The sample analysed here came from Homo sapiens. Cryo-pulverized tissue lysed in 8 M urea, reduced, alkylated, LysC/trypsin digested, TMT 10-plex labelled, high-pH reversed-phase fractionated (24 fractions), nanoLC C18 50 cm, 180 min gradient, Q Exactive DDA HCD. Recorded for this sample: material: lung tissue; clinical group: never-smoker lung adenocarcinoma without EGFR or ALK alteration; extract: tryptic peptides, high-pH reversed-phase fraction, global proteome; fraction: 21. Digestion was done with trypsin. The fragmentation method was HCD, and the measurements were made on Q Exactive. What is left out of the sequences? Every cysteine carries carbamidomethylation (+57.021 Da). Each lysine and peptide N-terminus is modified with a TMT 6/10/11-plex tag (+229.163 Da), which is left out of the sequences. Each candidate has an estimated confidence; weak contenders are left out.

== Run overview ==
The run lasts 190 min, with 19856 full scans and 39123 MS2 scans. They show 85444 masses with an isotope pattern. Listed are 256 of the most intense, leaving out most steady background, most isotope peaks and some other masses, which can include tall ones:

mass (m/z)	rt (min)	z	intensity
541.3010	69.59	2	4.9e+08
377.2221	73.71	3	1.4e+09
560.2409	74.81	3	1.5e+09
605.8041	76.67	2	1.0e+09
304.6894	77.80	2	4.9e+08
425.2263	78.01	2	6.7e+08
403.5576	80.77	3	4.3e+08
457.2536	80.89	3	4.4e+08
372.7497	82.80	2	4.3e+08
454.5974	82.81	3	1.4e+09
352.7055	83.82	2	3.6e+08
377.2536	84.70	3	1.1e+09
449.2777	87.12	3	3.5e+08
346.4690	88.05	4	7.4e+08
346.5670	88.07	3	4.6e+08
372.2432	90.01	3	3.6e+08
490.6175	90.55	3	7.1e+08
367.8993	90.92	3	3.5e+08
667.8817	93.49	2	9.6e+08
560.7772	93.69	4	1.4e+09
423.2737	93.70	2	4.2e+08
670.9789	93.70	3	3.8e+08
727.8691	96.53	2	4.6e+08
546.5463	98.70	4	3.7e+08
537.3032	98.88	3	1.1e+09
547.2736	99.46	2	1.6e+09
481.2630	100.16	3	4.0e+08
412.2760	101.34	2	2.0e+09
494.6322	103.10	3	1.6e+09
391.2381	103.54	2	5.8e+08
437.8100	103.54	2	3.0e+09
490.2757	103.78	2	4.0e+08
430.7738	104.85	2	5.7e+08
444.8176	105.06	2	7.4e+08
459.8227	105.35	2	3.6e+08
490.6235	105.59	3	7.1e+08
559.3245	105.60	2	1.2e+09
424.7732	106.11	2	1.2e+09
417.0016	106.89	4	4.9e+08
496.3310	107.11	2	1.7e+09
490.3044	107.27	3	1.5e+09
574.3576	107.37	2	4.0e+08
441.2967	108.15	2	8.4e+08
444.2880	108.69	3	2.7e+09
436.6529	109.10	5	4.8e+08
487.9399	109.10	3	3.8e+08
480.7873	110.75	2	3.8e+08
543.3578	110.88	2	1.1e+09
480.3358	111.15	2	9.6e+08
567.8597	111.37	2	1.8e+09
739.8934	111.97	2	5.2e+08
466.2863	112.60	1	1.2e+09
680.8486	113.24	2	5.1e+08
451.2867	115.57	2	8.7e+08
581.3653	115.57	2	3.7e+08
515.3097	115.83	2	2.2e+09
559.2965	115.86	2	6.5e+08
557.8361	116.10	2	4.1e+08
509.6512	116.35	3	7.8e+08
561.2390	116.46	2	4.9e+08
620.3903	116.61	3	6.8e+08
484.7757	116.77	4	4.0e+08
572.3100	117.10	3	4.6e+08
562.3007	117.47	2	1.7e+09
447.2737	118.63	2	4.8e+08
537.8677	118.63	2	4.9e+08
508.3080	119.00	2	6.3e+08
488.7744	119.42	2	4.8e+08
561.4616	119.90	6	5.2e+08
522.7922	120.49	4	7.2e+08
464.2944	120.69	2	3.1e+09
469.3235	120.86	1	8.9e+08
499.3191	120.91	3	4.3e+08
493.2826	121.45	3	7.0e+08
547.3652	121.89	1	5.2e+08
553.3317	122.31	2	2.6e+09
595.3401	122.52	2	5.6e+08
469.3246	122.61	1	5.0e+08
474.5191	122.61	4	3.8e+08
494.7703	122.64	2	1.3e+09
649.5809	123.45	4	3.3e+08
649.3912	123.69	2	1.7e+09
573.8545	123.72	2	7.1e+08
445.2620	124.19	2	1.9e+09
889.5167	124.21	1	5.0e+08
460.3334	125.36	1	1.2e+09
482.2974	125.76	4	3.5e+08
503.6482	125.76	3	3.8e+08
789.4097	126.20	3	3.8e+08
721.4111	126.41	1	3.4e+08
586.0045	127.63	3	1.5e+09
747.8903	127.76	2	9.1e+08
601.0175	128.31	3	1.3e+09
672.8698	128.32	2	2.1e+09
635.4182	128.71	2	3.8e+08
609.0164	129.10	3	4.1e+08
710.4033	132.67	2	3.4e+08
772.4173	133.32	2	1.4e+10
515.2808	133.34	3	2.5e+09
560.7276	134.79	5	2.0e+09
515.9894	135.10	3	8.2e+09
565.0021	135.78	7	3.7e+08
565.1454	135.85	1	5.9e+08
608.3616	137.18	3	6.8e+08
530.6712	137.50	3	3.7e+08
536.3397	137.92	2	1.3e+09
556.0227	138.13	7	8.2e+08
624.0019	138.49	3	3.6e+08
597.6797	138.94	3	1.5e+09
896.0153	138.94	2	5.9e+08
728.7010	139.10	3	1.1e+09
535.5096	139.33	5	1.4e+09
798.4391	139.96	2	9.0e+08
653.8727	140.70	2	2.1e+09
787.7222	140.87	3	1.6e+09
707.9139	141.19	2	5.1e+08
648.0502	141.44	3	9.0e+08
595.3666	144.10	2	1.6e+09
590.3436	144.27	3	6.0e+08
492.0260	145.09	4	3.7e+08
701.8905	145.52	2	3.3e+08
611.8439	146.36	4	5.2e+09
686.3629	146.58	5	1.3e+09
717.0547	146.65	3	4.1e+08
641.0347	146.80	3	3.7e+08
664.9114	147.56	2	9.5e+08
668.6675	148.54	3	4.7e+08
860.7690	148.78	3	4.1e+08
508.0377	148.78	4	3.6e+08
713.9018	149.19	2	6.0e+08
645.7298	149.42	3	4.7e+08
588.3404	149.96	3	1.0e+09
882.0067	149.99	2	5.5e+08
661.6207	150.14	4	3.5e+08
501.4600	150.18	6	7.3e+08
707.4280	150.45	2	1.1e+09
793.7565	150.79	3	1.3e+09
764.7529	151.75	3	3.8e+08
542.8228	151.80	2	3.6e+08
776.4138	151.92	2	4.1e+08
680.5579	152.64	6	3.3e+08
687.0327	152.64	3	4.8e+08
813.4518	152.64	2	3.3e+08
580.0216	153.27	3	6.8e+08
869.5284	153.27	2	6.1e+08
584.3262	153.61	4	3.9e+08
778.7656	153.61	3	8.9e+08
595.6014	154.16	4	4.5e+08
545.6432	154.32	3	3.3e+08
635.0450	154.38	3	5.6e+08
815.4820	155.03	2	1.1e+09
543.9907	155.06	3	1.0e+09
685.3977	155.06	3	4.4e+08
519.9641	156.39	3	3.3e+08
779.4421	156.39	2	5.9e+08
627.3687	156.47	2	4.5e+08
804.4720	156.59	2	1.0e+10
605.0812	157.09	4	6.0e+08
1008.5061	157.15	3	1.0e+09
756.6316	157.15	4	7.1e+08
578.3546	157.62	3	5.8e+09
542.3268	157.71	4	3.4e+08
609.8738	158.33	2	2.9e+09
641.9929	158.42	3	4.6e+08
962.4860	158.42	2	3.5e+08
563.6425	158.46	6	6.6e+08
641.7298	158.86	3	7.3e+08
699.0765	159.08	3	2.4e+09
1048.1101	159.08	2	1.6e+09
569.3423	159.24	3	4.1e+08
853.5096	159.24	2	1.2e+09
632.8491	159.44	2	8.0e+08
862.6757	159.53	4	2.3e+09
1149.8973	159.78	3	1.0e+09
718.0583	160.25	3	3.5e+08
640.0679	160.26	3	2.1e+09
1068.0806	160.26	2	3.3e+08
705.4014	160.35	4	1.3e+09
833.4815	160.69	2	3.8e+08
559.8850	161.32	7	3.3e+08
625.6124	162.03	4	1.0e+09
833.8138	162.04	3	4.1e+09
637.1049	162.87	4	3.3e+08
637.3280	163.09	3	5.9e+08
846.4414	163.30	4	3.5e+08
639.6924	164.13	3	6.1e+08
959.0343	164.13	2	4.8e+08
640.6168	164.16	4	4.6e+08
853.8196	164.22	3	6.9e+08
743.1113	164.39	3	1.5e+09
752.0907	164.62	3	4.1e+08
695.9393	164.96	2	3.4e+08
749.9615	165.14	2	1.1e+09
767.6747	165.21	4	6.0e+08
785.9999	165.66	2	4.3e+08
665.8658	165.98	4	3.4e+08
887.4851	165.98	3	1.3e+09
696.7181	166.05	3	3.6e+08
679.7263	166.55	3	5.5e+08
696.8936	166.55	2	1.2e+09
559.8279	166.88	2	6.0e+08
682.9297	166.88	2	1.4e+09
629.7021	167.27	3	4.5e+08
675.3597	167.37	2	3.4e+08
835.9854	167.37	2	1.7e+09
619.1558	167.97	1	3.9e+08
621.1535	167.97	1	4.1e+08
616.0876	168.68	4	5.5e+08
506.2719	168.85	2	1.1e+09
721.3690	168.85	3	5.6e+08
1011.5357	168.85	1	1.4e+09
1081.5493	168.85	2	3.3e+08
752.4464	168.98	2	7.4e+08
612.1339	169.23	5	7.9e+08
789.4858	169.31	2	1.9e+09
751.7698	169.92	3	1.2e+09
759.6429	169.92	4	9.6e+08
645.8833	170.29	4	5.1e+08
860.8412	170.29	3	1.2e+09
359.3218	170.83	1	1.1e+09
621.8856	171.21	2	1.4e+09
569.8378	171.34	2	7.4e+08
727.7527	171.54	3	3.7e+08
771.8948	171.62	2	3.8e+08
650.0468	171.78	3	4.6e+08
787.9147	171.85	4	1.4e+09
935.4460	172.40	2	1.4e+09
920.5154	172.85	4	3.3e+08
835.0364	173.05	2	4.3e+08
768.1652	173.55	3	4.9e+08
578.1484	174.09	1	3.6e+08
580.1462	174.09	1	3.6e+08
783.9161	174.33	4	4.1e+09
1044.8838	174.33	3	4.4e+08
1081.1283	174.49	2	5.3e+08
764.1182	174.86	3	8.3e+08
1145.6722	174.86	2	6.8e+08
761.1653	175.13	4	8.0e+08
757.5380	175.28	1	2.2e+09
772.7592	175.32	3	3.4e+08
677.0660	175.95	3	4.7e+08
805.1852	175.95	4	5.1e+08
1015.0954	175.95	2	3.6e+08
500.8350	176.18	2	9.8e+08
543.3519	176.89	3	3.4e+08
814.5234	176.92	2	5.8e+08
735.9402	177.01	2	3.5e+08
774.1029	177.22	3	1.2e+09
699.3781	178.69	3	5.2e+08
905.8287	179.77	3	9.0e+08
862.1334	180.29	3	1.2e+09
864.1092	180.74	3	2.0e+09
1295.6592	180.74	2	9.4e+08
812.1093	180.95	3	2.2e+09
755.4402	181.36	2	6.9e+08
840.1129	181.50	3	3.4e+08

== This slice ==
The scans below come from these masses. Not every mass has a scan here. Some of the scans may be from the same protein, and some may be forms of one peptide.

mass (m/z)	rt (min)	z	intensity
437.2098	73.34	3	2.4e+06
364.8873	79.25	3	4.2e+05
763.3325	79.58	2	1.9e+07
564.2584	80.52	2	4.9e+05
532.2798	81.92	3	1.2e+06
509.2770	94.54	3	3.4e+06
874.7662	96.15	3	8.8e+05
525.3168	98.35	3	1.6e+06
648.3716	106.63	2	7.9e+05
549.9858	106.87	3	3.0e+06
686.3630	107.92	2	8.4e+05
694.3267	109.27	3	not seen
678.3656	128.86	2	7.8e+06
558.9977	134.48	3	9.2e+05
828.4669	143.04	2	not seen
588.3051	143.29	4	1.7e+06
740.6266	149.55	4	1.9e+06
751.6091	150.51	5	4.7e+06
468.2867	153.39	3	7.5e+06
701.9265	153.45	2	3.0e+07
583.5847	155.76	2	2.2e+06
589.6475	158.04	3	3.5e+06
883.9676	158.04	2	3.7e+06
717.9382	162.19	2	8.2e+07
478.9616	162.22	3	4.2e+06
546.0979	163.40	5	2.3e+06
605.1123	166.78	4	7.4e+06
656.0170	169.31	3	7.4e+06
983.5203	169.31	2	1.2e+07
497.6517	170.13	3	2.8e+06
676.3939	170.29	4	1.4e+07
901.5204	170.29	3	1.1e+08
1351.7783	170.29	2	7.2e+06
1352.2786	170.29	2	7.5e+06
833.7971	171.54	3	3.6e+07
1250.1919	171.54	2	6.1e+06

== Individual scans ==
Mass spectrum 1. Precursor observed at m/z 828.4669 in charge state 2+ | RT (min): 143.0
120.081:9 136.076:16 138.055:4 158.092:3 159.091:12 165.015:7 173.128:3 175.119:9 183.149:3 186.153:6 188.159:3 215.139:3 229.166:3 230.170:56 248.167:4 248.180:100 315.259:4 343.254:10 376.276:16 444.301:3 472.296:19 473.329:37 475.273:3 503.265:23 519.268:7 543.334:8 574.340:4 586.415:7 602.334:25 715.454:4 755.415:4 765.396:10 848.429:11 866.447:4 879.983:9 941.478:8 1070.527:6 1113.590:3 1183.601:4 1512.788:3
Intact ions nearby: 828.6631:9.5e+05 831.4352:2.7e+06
Ranked matches:
- LEAPDADELPK [99%]
Peak assignments: intact tag 230.170, a1 315.259, b1 343.254, y1 376.276, a2 444.301, b2 472.296, y2 473.329, b3 543.334, y3 586.415, y4 715.454, b5 755.415, b7 941.478, b8 1070.527, y8 1113.590, b9 1183.601

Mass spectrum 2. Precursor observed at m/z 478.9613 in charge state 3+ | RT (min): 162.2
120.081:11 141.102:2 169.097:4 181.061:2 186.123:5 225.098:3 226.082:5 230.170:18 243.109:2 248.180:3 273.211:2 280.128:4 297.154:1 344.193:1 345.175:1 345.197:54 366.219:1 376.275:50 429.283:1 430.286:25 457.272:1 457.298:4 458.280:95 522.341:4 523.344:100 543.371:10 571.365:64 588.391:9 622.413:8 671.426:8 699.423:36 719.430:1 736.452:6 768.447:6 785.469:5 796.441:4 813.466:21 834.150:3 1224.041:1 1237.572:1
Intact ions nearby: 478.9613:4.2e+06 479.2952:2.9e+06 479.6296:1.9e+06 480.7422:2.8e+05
Ranked matches:
- DILQNVFK [99%]
Peak assignments: imm(F) 120.081, intact tag 230.170, QN internal 243.109, b1 345.197, y1 376.275, a2 430.286, b2 458.280, y2 523.344, a3 543.371, b3 571.365, y3 622.413, a4 671.426, b4 699.423, y4-NH3 719.430, y4 736.452, a5 785.469, b5-NH3 796.441, b5 813.466

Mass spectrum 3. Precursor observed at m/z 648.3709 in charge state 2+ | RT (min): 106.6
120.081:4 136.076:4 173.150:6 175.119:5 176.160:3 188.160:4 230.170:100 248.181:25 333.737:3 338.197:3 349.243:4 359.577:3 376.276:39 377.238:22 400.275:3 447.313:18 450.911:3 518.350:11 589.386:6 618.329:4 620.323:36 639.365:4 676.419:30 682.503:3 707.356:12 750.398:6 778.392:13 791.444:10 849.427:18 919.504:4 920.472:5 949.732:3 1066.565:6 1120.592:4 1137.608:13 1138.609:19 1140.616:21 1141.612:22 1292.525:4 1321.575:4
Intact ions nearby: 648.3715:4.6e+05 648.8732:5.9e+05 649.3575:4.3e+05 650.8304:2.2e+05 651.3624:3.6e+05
Ranked matches:
- FQDSAAAK [99%]
Peak assignments: imm(F) 120.081, intact tag 230.170, a1 349.243, y1 376.276, b1 377.238, y2 447.313, y3 518.350, y4 589.386, b3 620.323, parent-H2O^2+ 639.365, y5 676.419, b4 707.356, a5 750.398, b5 778.392, y6 791.444, b6 849.427, y7 919.504, b7 920.472

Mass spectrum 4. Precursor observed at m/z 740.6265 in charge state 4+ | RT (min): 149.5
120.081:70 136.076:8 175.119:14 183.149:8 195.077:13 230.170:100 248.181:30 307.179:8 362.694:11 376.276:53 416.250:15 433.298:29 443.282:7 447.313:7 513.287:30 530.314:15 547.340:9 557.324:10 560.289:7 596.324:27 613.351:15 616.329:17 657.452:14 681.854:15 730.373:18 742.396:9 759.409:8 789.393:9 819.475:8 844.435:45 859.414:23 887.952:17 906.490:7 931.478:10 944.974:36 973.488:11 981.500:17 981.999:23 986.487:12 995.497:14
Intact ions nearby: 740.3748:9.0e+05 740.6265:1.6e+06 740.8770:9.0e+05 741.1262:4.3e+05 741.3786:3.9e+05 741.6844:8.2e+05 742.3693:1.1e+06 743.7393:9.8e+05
Ranked matches:
- WAENEFSLRPIDSNTFEM(+15.99)NGK [90%]
Peak assignments: imm(F) 120.081, intact tag 230.170, y1 376.276, b1 416.250, y2 433.298, y3-NH3 530.314, y3 547.340, b3 616.329, b9^2+ 681.854, b4 730.373, b12^2+ 844.435, b5 859.414, b13^2+ 887.952, y6-CH4SO 906.490, b14^2+ 944.974, b15-H2O^2+ 986.487, b15^2+ 995.497

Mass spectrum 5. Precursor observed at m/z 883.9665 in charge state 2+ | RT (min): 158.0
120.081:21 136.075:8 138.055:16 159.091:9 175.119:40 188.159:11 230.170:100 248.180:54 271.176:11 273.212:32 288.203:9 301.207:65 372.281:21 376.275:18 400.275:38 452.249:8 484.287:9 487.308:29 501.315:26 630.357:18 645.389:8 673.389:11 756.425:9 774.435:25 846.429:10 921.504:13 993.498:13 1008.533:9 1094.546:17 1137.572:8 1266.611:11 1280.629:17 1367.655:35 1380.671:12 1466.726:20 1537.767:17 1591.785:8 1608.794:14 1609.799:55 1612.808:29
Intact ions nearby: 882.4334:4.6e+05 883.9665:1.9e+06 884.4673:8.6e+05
Ranked matches:
- AVSWTFSEENVIR [99%]
Peak assignments: imm(F) 120.081, imm(W) 159.091, y1 175.119, intact tag 230.170, y2-NH3 271.176, a1 273.212, y2 288.203, b1 301.207, a2 372.281, b2 400.275, y4-NH3 484.287, b3 487.308, y4 501.315, y5 630.357, a4 645.389, b4 673.389, b5-H2O 756.425, b5 774.435, y7 846.429, b6 921.504, y8 993.498, b7 1008.533, y9 1094.546, b8 1137.572, b9 1266.611, y10 1280.629, y11 1367.655, b10 1380.671, y12 1466.726

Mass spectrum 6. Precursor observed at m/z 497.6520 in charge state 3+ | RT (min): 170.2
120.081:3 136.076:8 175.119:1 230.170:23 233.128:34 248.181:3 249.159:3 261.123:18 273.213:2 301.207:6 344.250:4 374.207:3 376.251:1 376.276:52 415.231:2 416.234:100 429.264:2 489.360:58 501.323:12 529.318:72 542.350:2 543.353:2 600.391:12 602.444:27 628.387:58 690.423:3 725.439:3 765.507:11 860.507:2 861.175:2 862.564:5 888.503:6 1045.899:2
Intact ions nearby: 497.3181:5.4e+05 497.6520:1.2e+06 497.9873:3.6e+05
Ranked matches:
- ADLVPYLLK at M+1 [99%]
Peak assignments: imm(Y) 136.076, intact tag 230.170, PY-CO internal 233.128, PY internal 261.123, a1 273.213, b1 301.207, PYL internal 374.207, y1 376.276, b2 416.234, y2 489.360, a3 501.323, b3 529.318, a4 600.391, y3 602.444, b4 628.387, b5 725.439, y4 765.507, a6 860.507, y5 862.564, b6 888.503

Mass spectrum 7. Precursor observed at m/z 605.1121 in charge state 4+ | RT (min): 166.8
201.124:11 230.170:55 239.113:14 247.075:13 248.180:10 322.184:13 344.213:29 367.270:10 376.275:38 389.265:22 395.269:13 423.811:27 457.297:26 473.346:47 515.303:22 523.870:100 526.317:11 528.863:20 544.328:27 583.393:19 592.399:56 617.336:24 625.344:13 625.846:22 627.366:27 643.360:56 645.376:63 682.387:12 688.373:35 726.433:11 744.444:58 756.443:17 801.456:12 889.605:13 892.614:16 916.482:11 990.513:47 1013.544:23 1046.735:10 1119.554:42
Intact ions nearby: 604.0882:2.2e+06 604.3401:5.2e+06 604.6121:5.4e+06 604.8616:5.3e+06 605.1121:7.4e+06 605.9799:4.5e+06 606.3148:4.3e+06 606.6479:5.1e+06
Ranked matches:
- NLSTVMDEIHTVLKK at M+2 [99%]
Peak assignments: LS internal 201.124, intact tag 230.170, HT internal 239.113, MD internal 247.075, b1 344.213, y2^2+ 367.270, y1 376.275, y6^3+ 395.269, y3^2+ 423.811, b2 457.297, y4^2+ 473.346, y5^2+ 523.870, b3-H2O 526.317, b3 544.328, y6-H2O^2+ 583.393, y6^2+ 592.399, b4-H2O 627.366, b4 645.376, b5-H2O 726.433, b5 744.444, b7 990.513, y5 1046.735, b8 1119.554

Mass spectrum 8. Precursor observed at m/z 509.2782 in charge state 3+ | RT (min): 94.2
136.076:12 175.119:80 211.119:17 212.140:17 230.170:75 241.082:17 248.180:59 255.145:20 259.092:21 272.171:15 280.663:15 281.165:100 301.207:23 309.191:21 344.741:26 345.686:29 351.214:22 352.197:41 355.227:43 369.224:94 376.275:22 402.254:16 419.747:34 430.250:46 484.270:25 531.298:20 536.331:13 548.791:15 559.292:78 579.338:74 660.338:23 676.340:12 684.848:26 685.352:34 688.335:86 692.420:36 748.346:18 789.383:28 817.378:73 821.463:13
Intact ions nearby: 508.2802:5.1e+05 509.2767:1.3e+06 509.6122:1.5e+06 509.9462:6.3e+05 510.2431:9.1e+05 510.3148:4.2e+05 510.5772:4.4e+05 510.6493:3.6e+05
Ranked matches:
- AEEEELARPPR [99%]
Peak assignments: y1 175.119, intact tag 230.170, EE-H2O internal 241.082, y2-NH3 255.145, EE internal 259.092, y2 272.171, b1 301.207, y3-H2O 351.214, y3-NH3 352.197, y6^2+ 355.227, y3 369.224, a2 402.254, y7^2+ 419.747, b2 430.250, y8^2+ 484.270, a3 531.298, y9^2+ 548.791, b3 559.292, y5-NH3 579.338, a4 660.338, b4 688.335, y6-NH3 692.420, a5 789.383, b5 817.378, y7-NH3 821.463

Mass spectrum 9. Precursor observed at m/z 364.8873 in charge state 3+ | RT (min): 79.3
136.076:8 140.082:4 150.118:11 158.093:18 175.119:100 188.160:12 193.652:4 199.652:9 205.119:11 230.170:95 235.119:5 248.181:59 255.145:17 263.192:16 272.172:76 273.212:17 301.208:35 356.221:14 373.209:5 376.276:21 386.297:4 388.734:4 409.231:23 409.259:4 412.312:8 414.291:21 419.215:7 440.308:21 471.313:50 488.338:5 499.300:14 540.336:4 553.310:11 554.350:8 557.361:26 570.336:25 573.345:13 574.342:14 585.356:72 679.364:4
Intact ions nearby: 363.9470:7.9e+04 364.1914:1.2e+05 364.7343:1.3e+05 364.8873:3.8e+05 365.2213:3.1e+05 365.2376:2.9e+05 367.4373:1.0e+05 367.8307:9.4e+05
Ranked matches:
- AIGNVHPR [99%]
Peak assignments: y1-NH3 158.093, y1 175.119, y3^2+ 205.119, intact tag 230.170, HP internal 235.119, y2-NH3 255.145, y2 272.172, a1 273.212, b1 301.208, a2 386.297, y3 409.231, b2 414.291, b3 471.313, a4 557.361, b4 585.356, y6 679.364

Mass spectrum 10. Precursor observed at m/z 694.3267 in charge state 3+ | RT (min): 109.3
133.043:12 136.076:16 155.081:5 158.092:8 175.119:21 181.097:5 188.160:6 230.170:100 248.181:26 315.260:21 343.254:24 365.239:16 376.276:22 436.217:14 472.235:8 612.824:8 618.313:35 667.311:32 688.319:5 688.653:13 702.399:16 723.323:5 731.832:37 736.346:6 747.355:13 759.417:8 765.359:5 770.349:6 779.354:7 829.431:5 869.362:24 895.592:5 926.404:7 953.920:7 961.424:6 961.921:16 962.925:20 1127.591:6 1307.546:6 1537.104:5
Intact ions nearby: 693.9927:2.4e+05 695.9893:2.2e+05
Ranked matches: no reliable match

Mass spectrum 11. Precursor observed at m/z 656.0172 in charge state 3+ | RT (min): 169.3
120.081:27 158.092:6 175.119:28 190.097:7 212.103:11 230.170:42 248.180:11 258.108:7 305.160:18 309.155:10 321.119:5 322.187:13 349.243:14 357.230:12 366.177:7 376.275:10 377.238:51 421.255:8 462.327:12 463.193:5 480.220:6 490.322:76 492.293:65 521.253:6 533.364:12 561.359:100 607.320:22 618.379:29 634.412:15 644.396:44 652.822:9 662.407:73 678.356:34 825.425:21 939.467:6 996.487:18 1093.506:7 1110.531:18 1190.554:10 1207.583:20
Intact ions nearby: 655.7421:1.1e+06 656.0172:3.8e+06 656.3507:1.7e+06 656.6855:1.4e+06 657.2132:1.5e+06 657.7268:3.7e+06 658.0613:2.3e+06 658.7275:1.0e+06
Ranked matches:
- FLATPPNGNFADAVFR [99%]
Peak assignments: imm(F) 120.081, y1-NH3 158.092, y1 175.119, PN internal 212.103, intact tag 230.170, ADA internal 258.108, y2-NH3 305.160, PPN internal 309.155, y2 322.187, a1 349.243, PPNG internal 366.177, b1 377.238, y3 421.255, a2 462.327, PPNGN internal 480.220, b2 490.322, y4 492.293, a3 533.364, b3 561.359, y5 607.320, a4 634.412, b4-H2O 644.396, y12^2+ 652.822, b4 662.407, y6 678.356, y7 825.425, y8 939.467, y9 996.487, y10-NH3 1093.506, y10 1110.531, y11-NH3 1190.554, y11 1207.583

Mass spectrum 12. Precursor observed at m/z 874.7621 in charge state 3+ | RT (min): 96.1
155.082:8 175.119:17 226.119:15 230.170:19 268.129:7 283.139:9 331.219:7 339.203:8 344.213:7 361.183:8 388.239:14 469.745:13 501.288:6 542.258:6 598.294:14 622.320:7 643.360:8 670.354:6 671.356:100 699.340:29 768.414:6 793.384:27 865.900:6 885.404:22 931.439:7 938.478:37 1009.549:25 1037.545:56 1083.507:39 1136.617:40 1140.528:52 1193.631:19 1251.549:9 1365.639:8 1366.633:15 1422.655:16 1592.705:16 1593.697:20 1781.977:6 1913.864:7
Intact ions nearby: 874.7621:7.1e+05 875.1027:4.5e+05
Ranked matches:
- TGP(+15.99)P(+15.99)GPP(+15.99)GVVGPQGPTGETGPM(+15.99)GER [25%]
Peak assignments: GP internal 155.082, y1 175.119, PQ internal 226.119, intact tag 230.170, P(+15.99)GP internal 268.129, GPQ internal 283.139, b1 331.219, y3 361.183, b2 388.239, b3 501.288, y6-CH4SO 598.294, a5 643.360, b5 671.356, y7-CH4SO 699.340, b6 768.414, y9-CH4SO 885.404, b8 938.478, a9 1009.549, b9 1037.545, y11-CH4SO 1083.507, b10 1136.617, y12-CH4SO 1140.528, b11 1193.631, y14-CH4SO 1365.639, y15-CH4SO 1422.655

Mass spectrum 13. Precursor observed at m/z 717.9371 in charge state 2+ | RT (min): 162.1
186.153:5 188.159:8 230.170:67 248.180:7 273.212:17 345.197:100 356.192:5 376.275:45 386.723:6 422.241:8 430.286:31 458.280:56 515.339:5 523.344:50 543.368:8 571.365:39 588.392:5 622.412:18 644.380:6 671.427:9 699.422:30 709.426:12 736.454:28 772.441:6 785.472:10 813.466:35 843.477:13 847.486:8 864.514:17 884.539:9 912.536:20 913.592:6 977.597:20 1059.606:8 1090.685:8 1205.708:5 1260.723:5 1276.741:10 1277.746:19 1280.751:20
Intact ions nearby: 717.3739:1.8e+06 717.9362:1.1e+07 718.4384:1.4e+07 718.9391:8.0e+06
The same neutral mass as scan 2, in a different charge state and at about the same time. Shared peaks include scan 2's b2, b3, b4, b5, y1, y2, y3 and y4.
Ranked matches:
- DILQNVFK [99%]
Peak assignments: intact tag 230.170, b1 345.197, LQN internal 356.192, y1 376.275, a2 430.286, b2 458.280, y2 523.344, a3 543.368, b3 571.365, y3 622.412, a4 671.427, b4 699.422, parent-NH3^2+ 709.426, y4 736.454, a5 785.472, b5 813.466, y5-NH3 847.486, y5 864.514, a6 884.539, b6 912.536, y6 977.597, b7 1059.606, y7 1090.685

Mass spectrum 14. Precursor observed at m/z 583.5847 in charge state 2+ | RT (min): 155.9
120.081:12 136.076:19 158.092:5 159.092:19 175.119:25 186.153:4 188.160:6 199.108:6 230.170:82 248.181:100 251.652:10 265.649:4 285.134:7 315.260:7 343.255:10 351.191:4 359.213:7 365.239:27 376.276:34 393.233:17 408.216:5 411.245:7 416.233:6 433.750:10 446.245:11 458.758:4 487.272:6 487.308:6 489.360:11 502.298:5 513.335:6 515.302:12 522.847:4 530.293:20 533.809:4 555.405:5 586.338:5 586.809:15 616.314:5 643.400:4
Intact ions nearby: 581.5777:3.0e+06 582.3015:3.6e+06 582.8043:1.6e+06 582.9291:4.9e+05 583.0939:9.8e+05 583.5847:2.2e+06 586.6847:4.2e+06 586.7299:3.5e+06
Ranked matches: not identified

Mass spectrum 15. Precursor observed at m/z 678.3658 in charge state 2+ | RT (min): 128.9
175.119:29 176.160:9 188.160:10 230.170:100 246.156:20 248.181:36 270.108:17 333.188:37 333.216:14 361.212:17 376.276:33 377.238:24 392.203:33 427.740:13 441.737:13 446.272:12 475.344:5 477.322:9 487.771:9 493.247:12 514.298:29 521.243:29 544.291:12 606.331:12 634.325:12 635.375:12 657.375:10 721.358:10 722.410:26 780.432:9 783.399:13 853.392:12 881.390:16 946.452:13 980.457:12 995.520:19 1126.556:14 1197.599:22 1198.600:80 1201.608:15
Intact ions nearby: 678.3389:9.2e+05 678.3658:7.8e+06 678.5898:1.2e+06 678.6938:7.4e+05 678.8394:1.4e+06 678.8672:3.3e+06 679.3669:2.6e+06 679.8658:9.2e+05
Ranked matches:
- MCLSCVK [99%]
Peak assignments: intact tag 230.170, a1 333.216, b1 361.212, y1 376.276, y2 475.344, a2 493.247, b2 521.243, a3 606.331, b3 634.325, y3 635.375, b4 721.358, y4 722.410, a5 853.392, b5 881.390, b6 980.457, y6 995.520

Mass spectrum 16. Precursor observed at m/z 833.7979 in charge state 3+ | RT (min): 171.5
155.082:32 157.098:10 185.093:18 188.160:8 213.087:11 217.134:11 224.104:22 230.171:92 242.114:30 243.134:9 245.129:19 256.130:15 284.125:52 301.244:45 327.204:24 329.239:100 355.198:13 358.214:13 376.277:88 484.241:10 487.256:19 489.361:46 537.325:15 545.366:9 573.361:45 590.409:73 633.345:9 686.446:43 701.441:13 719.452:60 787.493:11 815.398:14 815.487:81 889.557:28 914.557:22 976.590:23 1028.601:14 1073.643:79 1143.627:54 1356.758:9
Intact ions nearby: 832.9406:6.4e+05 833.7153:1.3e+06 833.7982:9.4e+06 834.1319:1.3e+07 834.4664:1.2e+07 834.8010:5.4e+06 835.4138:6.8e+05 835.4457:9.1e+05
Ranked matches:
- VPFLEVNDPGEPSGLETLK [99%]
Peak assignments: PG internal 155.082, PS-CO internal 157.098, PS internal 185.093, DP internal 213.087, PF-CO internal 217.134, PSG-H2O internal 224.104, intact tag 230.171, PSG internal 242.114, LE internal 243.134, PF internal 245.129, PGE internal 284.125, a1 301.244, b1 329.239, PSGL internal 355.198, PFL internal 358.214, y1 376.277, PSGLE internal 484.241, PFLE internal 487.256, y2 489.361, y8^2+ 537.325, a3 545.366, b3 573.361, y3 590.409, b4 686.446, y4-H2O 701.441, y4 719.452, a5 787.493, b5 815.487, y6 889.557, b6 914.557, y7 976.590, b7 1028.601, y8 1073.643, b8 1143.627, y11 1356.758

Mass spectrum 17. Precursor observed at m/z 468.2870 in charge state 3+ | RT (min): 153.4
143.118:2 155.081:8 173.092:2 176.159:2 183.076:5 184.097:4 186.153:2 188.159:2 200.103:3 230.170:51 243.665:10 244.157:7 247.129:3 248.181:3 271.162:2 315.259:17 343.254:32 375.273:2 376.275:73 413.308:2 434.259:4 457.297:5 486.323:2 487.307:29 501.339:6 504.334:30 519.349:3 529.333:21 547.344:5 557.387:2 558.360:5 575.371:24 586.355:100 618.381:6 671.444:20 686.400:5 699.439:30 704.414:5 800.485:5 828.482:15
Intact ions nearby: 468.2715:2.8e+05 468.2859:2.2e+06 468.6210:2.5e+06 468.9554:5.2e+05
Ranked matches:
- LWGLEAQK [99%]
Peak assignments: AQ internal 200.103, intact tag 230.170, y2-NH3^2+ 244.157, a1 315.259, b1 343.254, y1 376.275, y2-H2O 486.323, y2-NH3 487.307, a2 501.339, y2 504.334, b2 529.333, a3 558.360, y3 575.371, b3 586.355, a4 671.444, y4-H2O 686.400, b4 699.439, y4 704.414, a5 800.485, b5 828.482

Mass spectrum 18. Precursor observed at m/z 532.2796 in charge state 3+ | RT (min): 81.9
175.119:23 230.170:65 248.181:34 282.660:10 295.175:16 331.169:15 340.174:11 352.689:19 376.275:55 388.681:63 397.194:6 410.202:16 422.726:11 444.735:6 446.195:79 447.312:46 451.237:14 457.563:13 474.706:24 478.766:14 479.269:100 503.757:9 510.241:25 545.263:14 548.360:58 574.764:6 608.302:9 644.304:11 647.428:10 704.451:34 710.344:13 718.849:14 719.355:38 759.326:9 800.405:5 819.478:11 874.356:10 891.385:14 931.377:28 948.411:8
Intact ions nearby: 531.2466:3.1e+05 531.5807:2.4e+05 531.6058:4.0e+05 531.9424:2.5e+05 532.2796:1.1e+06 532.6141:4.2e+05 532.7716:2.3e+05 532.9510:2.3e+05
Ranked matches:
- CRDDDGVTAK [99%]
Peak assignments: intact tag 230.170, b3^2+ 331.169, y1 376.275, b4^2+ 388.681, b5^2+ 446.195, y2 447.312, b6^2+ 474.706, y3 548.360, b8^2+ 574.764, b3-NH3 644.304, y4 647.428, y5 704.451, b4-NH3 759.326, y6 819.478, b5-NH3 874.356, b5 891.385, b6-NH3 931.377, b6 948.411

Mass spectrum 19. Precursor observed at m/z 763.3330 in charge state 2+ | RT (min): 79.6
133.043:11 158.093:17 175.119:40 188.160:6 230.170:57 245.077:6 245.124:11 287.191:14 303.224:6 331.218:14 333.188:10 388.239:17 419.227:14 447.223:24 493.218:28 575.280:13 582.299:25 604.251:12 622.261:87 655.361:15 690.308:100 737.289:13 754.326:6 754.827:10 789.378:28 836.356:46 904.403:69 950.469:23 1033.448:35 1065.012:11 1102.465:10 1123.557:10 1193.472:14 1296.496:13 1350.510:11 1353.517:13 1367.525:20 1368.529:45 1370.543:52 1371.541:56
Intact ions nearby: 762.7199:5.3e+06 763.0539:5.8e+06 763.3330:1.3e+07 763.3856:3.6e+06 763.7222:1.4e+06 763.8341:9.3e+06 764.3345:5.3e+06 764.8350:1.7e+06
Ranked matches:
- GCQDVDECASR [99%]
Peak assignments: imm(C(cam)) 133.043, y1-NH3 158.093, y1 175.119, intact tag 230.170, DE internal 245.077, y2-NH3 245.124, b1 287.191, y3 333.188, a2 419.227, b2 447.223, y4 493.218, b3 575.280, y5-H2O 604.251, y5 622.261, b4 690.308, y6 737.289, parent-H2O^2+ 754.326, parent-H2O^2+ isotope 754.827, b5 789.378, y7 836.356, b6 904.403, b7 1033.448, b8 1193.472

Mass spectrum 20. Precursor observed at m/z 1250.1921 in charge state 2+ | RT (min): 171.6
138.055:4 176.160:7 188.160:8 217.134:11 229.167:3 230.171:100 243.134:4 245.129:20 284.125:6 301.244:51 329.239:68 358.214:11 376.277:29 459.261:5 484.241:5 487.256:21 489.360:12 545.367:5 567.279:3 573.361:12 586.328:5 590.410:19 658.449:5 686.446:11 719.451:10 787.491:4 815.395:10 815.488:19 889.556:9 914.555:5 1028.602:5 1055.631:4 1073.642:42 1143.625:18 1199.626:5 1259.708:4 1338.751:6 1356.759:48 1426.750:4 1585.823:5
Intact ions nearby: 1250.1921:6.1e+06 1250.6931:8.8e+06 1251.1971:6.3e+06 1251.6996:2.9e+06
The same neutral mass as scan 16, at another charge and at about the same time. Recurring here: that scan's b8, y1, y2, y3, y4, y6, y8 and y11.
Ranked matches:
- VPFLEVNDPGEPSGLETLK [99%]
Peak assignments: PF-CO internal 217.134, intact tag 230.171, LE internal 243.134, PF internal 245.129, PGE internal 284.125, a1 301.244, b1 329.239, PFL internal 358.214, y1 376.277, PSGLE internal 484.241, PFLE internal 487.256, y2 489.360, a3 545.367, b3 573.361, PFLEV internal 586.328, y3 590.410, a4 658.449, b4 686.446, y4 719.451, a5 787.491, b5 815.488, y6 889.556, b6 914.555, b7 1028.602, y8-H2O 1055.631, y8 1073.642, b8 1143.625, y10 1259.708, y11-H2O 1338.751, y11 1356.759, b11 1426.750, y13 1585.823

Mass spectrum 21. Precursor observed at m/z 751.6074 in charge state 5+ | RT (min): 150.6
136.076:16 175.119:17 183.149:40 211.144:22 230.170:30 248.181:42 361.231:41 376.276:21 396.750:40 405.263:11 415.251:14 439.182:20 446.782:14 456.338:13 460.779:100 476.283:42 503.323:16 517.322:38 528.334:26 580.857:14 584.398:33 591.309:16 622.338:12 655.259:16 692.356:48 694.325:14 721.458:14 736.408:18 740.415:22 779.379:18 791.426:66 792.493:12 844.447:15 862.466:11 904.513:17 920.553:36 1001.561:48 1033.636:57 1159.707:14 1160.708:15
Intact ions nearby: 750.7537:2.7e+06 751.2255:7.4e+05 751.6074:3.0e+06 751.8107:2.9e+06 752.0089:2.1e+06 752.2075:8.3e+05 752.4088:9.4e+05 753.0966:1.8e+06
Ranked matches:
- LIQHAQIPPEDSEIITNM(+15.99)AHLGVPIVTDSTLR [90%]
Peak assignments: y1 175.119, IP-CO internal 183.149, IP internal 211.144, intact tag 230.170, b4^2+ 361.231, b5^2+ 396.750, PPED internal 439.182, b2 456.338, b6^2+ 460.779, y4 476.283, b7^2+ 517.322, b3 584.398, y5 591.309, PPEDSE internal 655.259, y6 692.356, b4 721.458, b11^2+ 736.408, y7 791.426, b5 792.493, b13^2+ 844.447, y8 904.513, b6 920.553, y9 1001.561, b7 1033.636

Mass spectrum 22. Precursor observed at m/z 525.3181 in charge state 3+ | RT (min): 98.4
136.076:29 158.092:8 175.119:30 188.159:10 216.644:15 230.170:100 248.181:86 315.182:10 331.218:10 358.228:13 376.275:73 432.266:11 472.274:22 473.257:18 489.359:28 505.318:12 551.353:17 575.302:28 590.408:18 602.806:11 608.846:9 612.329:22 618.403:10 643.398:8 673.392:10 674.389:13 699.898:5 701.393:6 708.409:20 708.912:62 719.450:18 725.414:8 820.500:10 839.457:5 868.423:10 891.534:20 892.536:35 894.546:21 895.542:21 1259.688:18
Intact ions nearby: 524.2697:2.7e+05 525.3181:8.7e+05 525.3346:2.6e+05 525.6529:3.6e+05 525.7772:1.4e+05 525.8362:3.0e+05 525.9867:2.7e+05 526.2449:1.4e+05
Ranked matches:
- QDRLNQTLK [99%]
Peak assignments: intact tag 230.170, b3^2+ 315.182, b1 358.228, y1 376.275, b2 473.257, y2 489.359, y7^2+ 551.353, y3 590.408, b3-NH3 612.329, b4-NH3 725.414, b5-NH3 839.457

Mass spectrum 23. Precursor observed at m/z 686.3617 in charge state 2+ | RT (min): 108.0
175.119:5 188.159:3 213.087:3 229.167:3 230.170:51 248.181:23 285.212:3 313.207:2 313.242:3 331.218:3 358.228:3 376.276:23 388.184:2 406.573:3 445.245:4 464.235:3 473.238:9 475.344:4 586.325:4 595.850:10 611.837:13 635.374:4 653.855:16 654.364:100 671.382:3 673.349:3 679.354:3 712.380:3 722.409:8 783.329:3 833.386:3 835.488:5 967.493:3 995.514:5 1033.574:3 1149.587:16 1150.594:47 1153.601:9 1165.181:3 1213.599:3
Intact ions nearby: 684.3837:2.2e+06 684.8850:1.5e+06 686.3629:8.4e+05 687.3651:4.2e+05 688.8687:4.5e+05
Relative to scan 15, this peptide measures about 15.99 Da heavier. The peaks in common include that scan's y1, y2, y3, y4 and y6.
Ranked matches:
- M(+15.99)CLSCVK [90%]
Peak assignments: intact tag 230.170, y1 376.276, b2-CH4SO 473.238, y2 475.344, b3-CH4SO 586.325, y3 635.374, parent-CH4SO^2+ 654.364, y4 722.409, b5-CH4SO 833.386, y5 835.488, y6 995.514

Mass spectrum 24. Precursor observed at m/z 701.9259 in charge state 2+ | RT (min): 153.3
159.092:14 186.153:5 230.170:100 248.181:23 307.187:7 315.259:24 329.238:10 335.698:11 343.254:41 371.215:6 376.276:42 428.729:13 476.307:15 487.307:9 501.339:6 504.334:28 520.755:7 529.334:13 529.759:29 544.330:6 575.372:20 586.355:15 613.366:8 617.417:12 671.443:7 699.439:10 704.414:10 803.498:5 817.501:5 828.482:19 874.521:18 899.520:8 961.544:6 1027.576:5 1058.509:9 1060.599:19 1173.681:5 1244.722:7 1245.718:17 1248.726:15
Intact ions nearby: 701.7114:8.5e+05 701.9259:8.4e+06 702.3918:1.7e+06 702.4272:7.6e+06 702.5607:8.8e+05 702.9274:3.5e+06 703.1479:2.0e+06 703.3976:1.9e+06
The same neutral mass as scan 17, in a different charge state and at about the same time. Shared peaks include that scan's b2, b3, b4, b5, y1, y2, y3 and y4.
Ranked matches:
- LWGLEAQK [99%]
Peak assignments: imm(W) 159.092, intact tag 230.170, a1 315.259, b1 343.254, y1 376.276, y2-NH3 487.307, a2 501.339, y2 504.334, b2 529.334, y3 575.372, b3 586.355, a4 671.443, b4 699.439, y4 704.414, y5 817.501, b5 828.482, y6 874.521, b6 899.520, b7 1027.576, y7 1060.599

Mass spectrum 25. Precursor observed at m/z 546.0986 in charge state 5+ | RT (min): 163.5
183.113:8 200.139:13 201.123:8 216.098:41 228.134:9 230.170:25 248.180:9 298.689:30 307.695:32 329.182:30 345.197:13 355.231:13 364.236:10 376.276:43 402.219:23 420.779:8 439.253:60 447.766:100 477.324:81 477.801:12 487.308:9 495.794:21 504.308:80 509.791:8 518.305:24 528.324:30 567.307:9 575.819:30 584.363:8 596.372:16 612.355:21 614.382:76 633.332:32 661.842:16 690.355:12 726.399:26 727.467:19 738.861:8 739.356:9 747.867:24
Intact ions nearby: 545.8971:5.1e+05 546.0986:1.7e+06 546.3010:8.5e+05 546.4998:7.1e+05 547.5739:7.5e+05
Ranked matches:
- DGPLNM(+15.99)ILDDGGDLTNLIHTK [90%]
Peak assignments: LN-CO internal 200.139, TN internal 216.098, LN internal 228.134, intact tag 230.170, y3-H2O^2+ 298.689, y3^2+ 307.695, LTN internal 329.182, b1 345.197, y4-H2O^2+ 355.231, y4^2+ 364.236, y1 376.276, b2 402.219, y5^2+ 420.779, y2 477.324, y6^2+ 477.801, y7^2+ 528.324, a4 584.363, y3-H2O 596.372, b4 612.355, y3 614.382, b5 726.399, y4 727.467

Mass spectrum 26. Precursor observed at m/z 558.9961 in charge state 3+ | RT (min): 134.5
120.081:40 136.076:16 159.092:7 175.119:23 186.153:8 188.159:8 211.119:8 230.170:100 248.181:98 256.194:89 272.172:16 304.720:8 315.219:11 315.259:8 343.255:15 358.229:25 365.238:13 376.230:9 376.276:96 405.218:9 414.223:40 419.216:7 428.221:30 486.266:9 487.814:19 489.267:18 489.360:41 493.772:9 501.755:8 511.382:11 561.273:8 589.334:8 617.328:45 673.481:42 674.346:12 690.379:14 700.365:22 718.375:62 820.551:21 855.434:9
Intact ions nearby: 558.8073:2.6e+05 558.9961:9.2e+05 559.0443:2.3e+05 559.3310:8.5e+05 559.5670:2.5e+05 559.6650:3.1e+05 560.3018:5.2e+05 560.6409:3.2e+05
Ranked matches:
- QMQTHFLALK [99%]
Peak assignments: imm(F) 120.081, intact tag 230.170, b1 358.229, y1 376.276, b5-H2O^2+ 419.216, b5^2+ 428.221, b2 489.267, y2 489.360, b6^2+ 501.755, a3 589.334, b3 617.328, y4 673.481, a4 690.379, b4-H2O 700.365, b4 718.375, y5 820.551, b5 855.434

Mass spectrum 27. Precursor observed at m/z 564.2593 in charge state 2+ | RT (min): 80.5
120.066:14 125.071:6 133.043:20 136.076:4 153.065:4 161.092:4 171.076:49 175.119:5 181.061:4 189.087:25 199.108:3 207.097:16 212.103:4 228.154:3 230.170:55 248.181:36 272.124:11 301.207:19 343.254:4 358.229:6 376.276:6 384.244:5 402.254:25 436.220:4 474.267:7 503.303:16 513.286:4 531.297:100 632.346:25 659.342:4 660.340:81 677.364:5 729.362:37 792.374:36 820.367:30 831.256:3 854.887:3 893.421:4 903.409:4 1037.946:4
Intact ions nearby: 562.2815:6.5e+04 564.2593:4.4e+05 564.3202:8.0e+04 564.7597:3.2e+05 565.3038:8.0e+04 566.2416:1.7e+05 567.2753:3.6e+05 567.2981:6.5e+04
Ranked matches:
- ATEECTST [99%]
Peak assignments: y1 120.066, imm(C(cam)) 133.043, y2-H2O 189.087, y2 207.097, intact tag 230.170, b1 301.207, b2-H2O 384.244, b2 402.254, a3 503.303, b3-H2O 513.286, b3 531.297, a4 632.346, b4 660.340, a5 792.374, b5 820.367, b6-H2O 903.409

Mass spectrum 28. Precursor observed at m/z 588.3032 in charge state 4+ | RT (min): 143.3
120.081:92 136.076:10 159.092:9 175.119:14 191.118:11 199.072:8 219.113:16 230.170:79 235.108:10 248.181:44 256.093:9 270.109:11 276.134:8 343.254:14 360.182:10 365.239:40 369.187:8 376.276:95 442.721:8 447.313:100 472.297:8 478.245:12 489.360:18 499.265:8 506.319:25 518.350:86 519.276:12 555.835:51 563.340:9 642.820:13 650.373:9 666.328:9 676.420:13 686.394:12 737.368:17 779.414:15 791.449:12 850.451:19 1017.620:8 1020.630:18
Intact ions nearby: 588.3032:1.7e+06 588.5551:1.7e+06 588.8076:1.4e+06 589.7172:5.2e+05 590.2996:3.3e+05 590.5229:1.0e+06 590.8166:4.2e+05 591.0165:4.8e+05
Relative to scan 3, this peptide measures about 1054.46 Da heavier. The peaks in common include scan 3's y1, y2, y3, y5 and y6.
Ranked matches:
- LYGSEAFATDFQDSAAAK [99%]
Peak assignments: imm(F) 120.081, imm(Y) 136.076, AF-CO internal 191.118, AF internal 219.113, intact tag 230.170, FQ internal 276.134, b1 343.254, y1 376.276, y2 447.313, b2 506.319, y3 518.350, b3 563.340, b4 650.373, y5 676.420, b5 779.414, y6 791.449, b6 850.451

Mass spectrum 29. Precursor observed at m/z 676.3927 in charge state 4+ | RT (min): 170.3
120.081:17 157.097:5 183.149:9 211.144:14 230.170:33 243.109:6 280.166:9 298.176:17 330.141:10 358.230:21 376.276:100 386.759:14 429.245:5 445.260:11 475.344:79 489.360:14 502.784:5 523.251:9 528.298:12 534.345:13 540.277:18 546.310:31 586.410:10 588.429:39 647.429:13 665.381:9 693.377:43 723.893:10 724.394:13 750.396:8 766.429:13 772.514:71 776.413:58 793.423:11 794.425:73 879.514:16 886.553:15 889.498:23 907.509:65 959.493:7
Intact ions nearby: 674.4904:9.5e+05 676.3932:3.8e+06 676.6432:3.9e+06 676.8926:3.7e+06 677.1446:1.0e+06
Ranked matches:
- QSTFTLPLSNQLASVNPSLVK [99%]
Peak assignments: imm(F) 120.081, LP-CO internal 183.149, LP internal 211.144, intact tag 230.170, NQ internal 243.109, PLS-H2O internal 280.166, PLS internal 298.176, SNQ internal 330.141, b1 358.230, y1 376.276, y5^2+ 386.759, b2 445.260, y2 475.344, b3-H2O 528.298, PLSNQ internal 540.277, b3 546.310, y3 588.429, a4 665.381, b4 693.377, a5 766.429, y5 772.514, b5-H2O 776.413, b5 794.425, a6 879.514, y6 886.553, b6-H2O 889.498, b6 907.509

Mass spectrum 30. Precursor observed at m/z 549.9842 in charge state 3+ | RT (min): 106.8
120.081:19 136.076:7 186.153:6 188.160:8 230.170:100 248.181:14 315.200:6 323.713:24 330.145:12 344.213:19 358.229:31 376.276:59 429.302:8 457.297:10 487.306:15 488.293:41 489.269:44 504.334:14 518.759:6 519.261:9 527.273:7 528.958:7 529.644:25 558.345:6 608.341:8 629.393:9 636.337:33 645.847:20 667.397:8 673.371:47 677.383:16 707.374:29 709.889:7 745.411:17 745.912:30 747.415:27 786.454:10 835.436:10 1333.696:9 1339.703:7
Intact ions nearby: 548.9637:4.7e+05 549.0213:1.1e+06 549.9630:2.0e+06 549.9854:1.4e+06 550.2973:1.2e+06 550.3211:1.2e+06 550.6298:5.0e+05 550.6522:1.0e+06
Ranked matches:
- NITDLSENRK [99%]
Peak assignments: intact tag 230.170, y3-NH3^2+ 315.200, y3^2+ 323.713, b1 344.213, y1 376.276, a2 429.302, b2 457.297, y6^2+ 488.293, b3 558.345, y3-NH3 629.393, b4 673.371, b5 786.454

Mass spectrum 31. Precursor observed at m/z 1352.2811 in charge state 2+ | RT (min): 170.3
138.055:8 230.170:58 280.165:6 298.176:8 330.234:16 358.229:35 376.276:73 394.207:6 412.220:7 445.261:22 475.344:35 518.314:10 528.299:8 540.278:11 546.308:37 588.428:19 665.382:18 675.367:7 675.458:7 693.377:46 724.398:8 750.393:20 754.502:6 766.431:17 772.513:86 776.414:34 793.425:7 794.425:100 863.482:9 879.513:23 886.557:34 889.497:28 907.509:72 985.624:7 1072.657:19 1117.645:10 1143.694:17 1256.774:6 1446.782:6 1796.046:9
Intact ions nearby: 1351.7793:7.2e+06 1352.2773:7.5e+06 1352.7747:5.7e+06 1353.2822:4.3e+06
Ranked matches:
- QSTFTLPLSNQLASVNPSLVK at M+1 [99%]
Peak assignments: intact tag 230.170, PLS-H2O internal 280.165, PLS internal 298.176, a1 330.234, b1 358.229, y1 376.276, PLSN internal 412.220, b2 445.261, y2 475.344, a3 518.314, b3-H2O 528.299, PLSNQ internal 540.278, b3 546.308, y3 588.428, a4 665.382, b4-H2O 675.367, y4 675.458, b4 693.377, y5-H2O 754.502, a5 766.431, y5 772.513, b5-H2O 776.414, b5 794.425, a6 879.513, y6 886.557, b6-H2O 889.497, b6 907.509, y7 985.624, y8 1072.657, b8 1117.645, y9 1143.694, y10 1256.774, b11 1446.782, y15 1796.046

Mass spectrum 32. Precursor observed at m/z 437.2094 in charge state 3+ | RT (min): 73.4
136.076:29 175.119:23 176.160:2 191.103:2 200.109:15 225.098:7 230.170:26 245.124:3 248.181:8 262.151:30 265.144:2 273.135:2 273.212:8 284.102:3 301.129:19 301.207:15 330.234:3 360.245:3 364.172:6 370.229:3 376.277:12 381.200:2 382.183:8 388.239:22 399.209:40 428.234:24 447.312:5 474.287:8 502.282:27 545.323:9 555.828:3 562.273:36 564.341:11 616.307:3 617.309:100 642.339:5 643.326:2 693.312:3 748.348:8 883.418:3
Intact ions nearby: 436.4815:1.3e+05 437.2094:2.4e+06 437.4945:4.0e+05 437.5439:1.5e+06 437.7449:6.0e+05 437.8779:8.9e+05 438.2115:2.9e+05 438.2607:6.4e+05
Ranked matches:
- ASNDMYHSR [99%]
Peak assignments: imm(Y) 136.076, y1 175.119, y3-H2O^2+ 191.103, y3^2+ 200.109, HS internal 225.098, intact tag 230.170, y2-NH3 245.124, y2 262.151, YH-CO internal 273.135, a1 273.212, YH internal 301.129, b1 301.207, a2 360.245, b2-H2O 370.229, y3-H2O 381.200, y3-NH3 382.183, b2 388.239, y3 399.209, a3 474.287, b3 502.282, y4 562.273, b4 617.309, y5 693.312, b5 748.348

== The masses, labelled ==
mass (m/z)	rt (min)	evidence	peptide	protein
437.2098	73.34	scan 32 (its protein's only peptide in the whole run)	ASNDMYHSR	CST3 (rests on one peptide)
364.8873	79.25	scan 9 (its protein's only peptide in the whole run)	AIGNVHPR	SHC4 (rests on one peptide)
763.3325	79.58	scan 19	GCQDVDECASR	LTBP2
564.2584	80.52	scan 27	ATEECTST	MRPL39
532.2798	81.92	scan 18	CRDDDGVTAK	GIT1
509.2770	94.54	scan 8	AEEEELARPPR	LTBP2
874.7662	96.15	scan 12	TGP(+15.99)P(+15.99)GPP(+15.99)GVVGPQGPTGETGPM(+15.99)GER (only a guess)	COL5A1, if the peptide is right
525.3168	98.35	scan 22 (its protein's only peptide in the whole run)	QDRLNQTLK	HSPA4L (rests on one peptide)
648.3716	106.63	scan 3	FQDSAAAK	SERPINA3
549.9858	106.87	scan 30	NITDLSENRK	IL1RN
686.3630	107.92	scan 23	M(+15.99)CLSCVK	IL1RN
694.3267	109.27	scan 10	unknown	-
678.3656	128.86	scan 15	MCLSCVK	IL1RN
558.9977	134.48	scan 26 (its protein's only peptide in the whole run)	QMQTHFLALK	UACA (rests on one peptide)
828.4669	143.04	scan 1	LEAPDADELPK	ACO2
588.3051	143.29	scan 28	LYGSEAFATDFQDSAAAK	SERPINA3
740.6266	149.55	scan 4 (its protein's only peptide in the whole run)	WAENEFSLRPIDSNTFEM(+15.99)NGK	ETV6 (rests on one peptide)
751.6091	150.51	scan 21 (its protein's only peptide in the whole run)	LIQHAQIPPEDSEIITNM(+15.99)AHLGVPIVTDSTLR	STXBP1 (rests on one peptide)
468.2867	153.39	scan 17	LWGLEAQK	SAE1
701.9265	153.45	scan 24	LWGLEAQK	SAE1
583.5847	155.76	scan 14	unknown	-
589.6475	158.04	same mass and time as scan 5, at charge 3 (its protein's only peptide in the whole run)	AVSWTFSEENVIR	TMX2 (rests on one peptide)
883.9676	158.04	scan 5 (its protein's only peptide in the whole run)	AVSWTFSEENVIR	TMX2 (rests on one peptide)
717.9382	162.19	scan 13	DILQNVFK	RECQL
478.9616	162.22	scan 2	DILQNVFK	RECQL
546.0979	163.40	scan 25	DGPLNM(+15.99)ILDDGGDLTNLIHTK	AHCY
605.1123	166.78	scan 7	NLSTVMDEIHTVLKK at M+2	CCAR1
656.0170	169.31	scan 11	FLATPPNGNFADAVFR	DNAJC13
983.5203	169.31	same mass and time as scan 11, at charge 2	FLATPPNGNFADAVFR	DNAJC13
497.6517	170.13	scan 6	ADLVPYLLK at M+1	DNAJC13
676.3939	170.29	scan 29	QSTFTLPLSNQLASVNPSLVK	LTBP2
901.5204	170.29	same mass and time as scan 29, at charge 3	QSTFTLPLSNQLASVNPSLVK	LTBP2
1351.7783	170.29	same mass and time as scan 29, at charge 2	QSTFTLPLSNQLASVNPSLVK	LTBP2
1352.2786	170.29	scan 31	QSTFTLPLSNQLASVNPSLVK at M+1	LTBP2
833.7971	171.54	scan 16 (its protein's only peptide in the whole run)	VPFLEVNDPGEPSGLETLK	SULT1A3 (rests on one peptide)
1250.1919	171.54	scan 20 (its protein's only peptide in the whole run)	VPFLEVNDPGEPSGLETLK	SULT1A3 (rests on one peptide)

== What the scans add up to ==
- Scans 3 and 28: 2 peptides of Alpha-1-antichymotrypsin (SERPINA3, P01011). These scans cover residues 160-177 of its 423 residues.
- Scans 6 and 11: 2 peptides of DnaJ homolog subfamily C member 13 (DNAJC13, O75165). These scans cover residues 361-376 and 2131-2139 of its 2243 residues.
- Scans 8, 19, 29 and 31: 3 peptides of Latent-transforming growth factor beta-binding protein 2 (LTBP2, Q14767). These scans cover residues 455-475, 744-754 and 1048-1058 of its 1821 residues.
- Scans 15, 23 and 30: 2 peptides of Interleukin-1 receptor antagonist protein (IL1RN, P18510). These scans cover residues 90-96 and 109-118 of its 177 residues.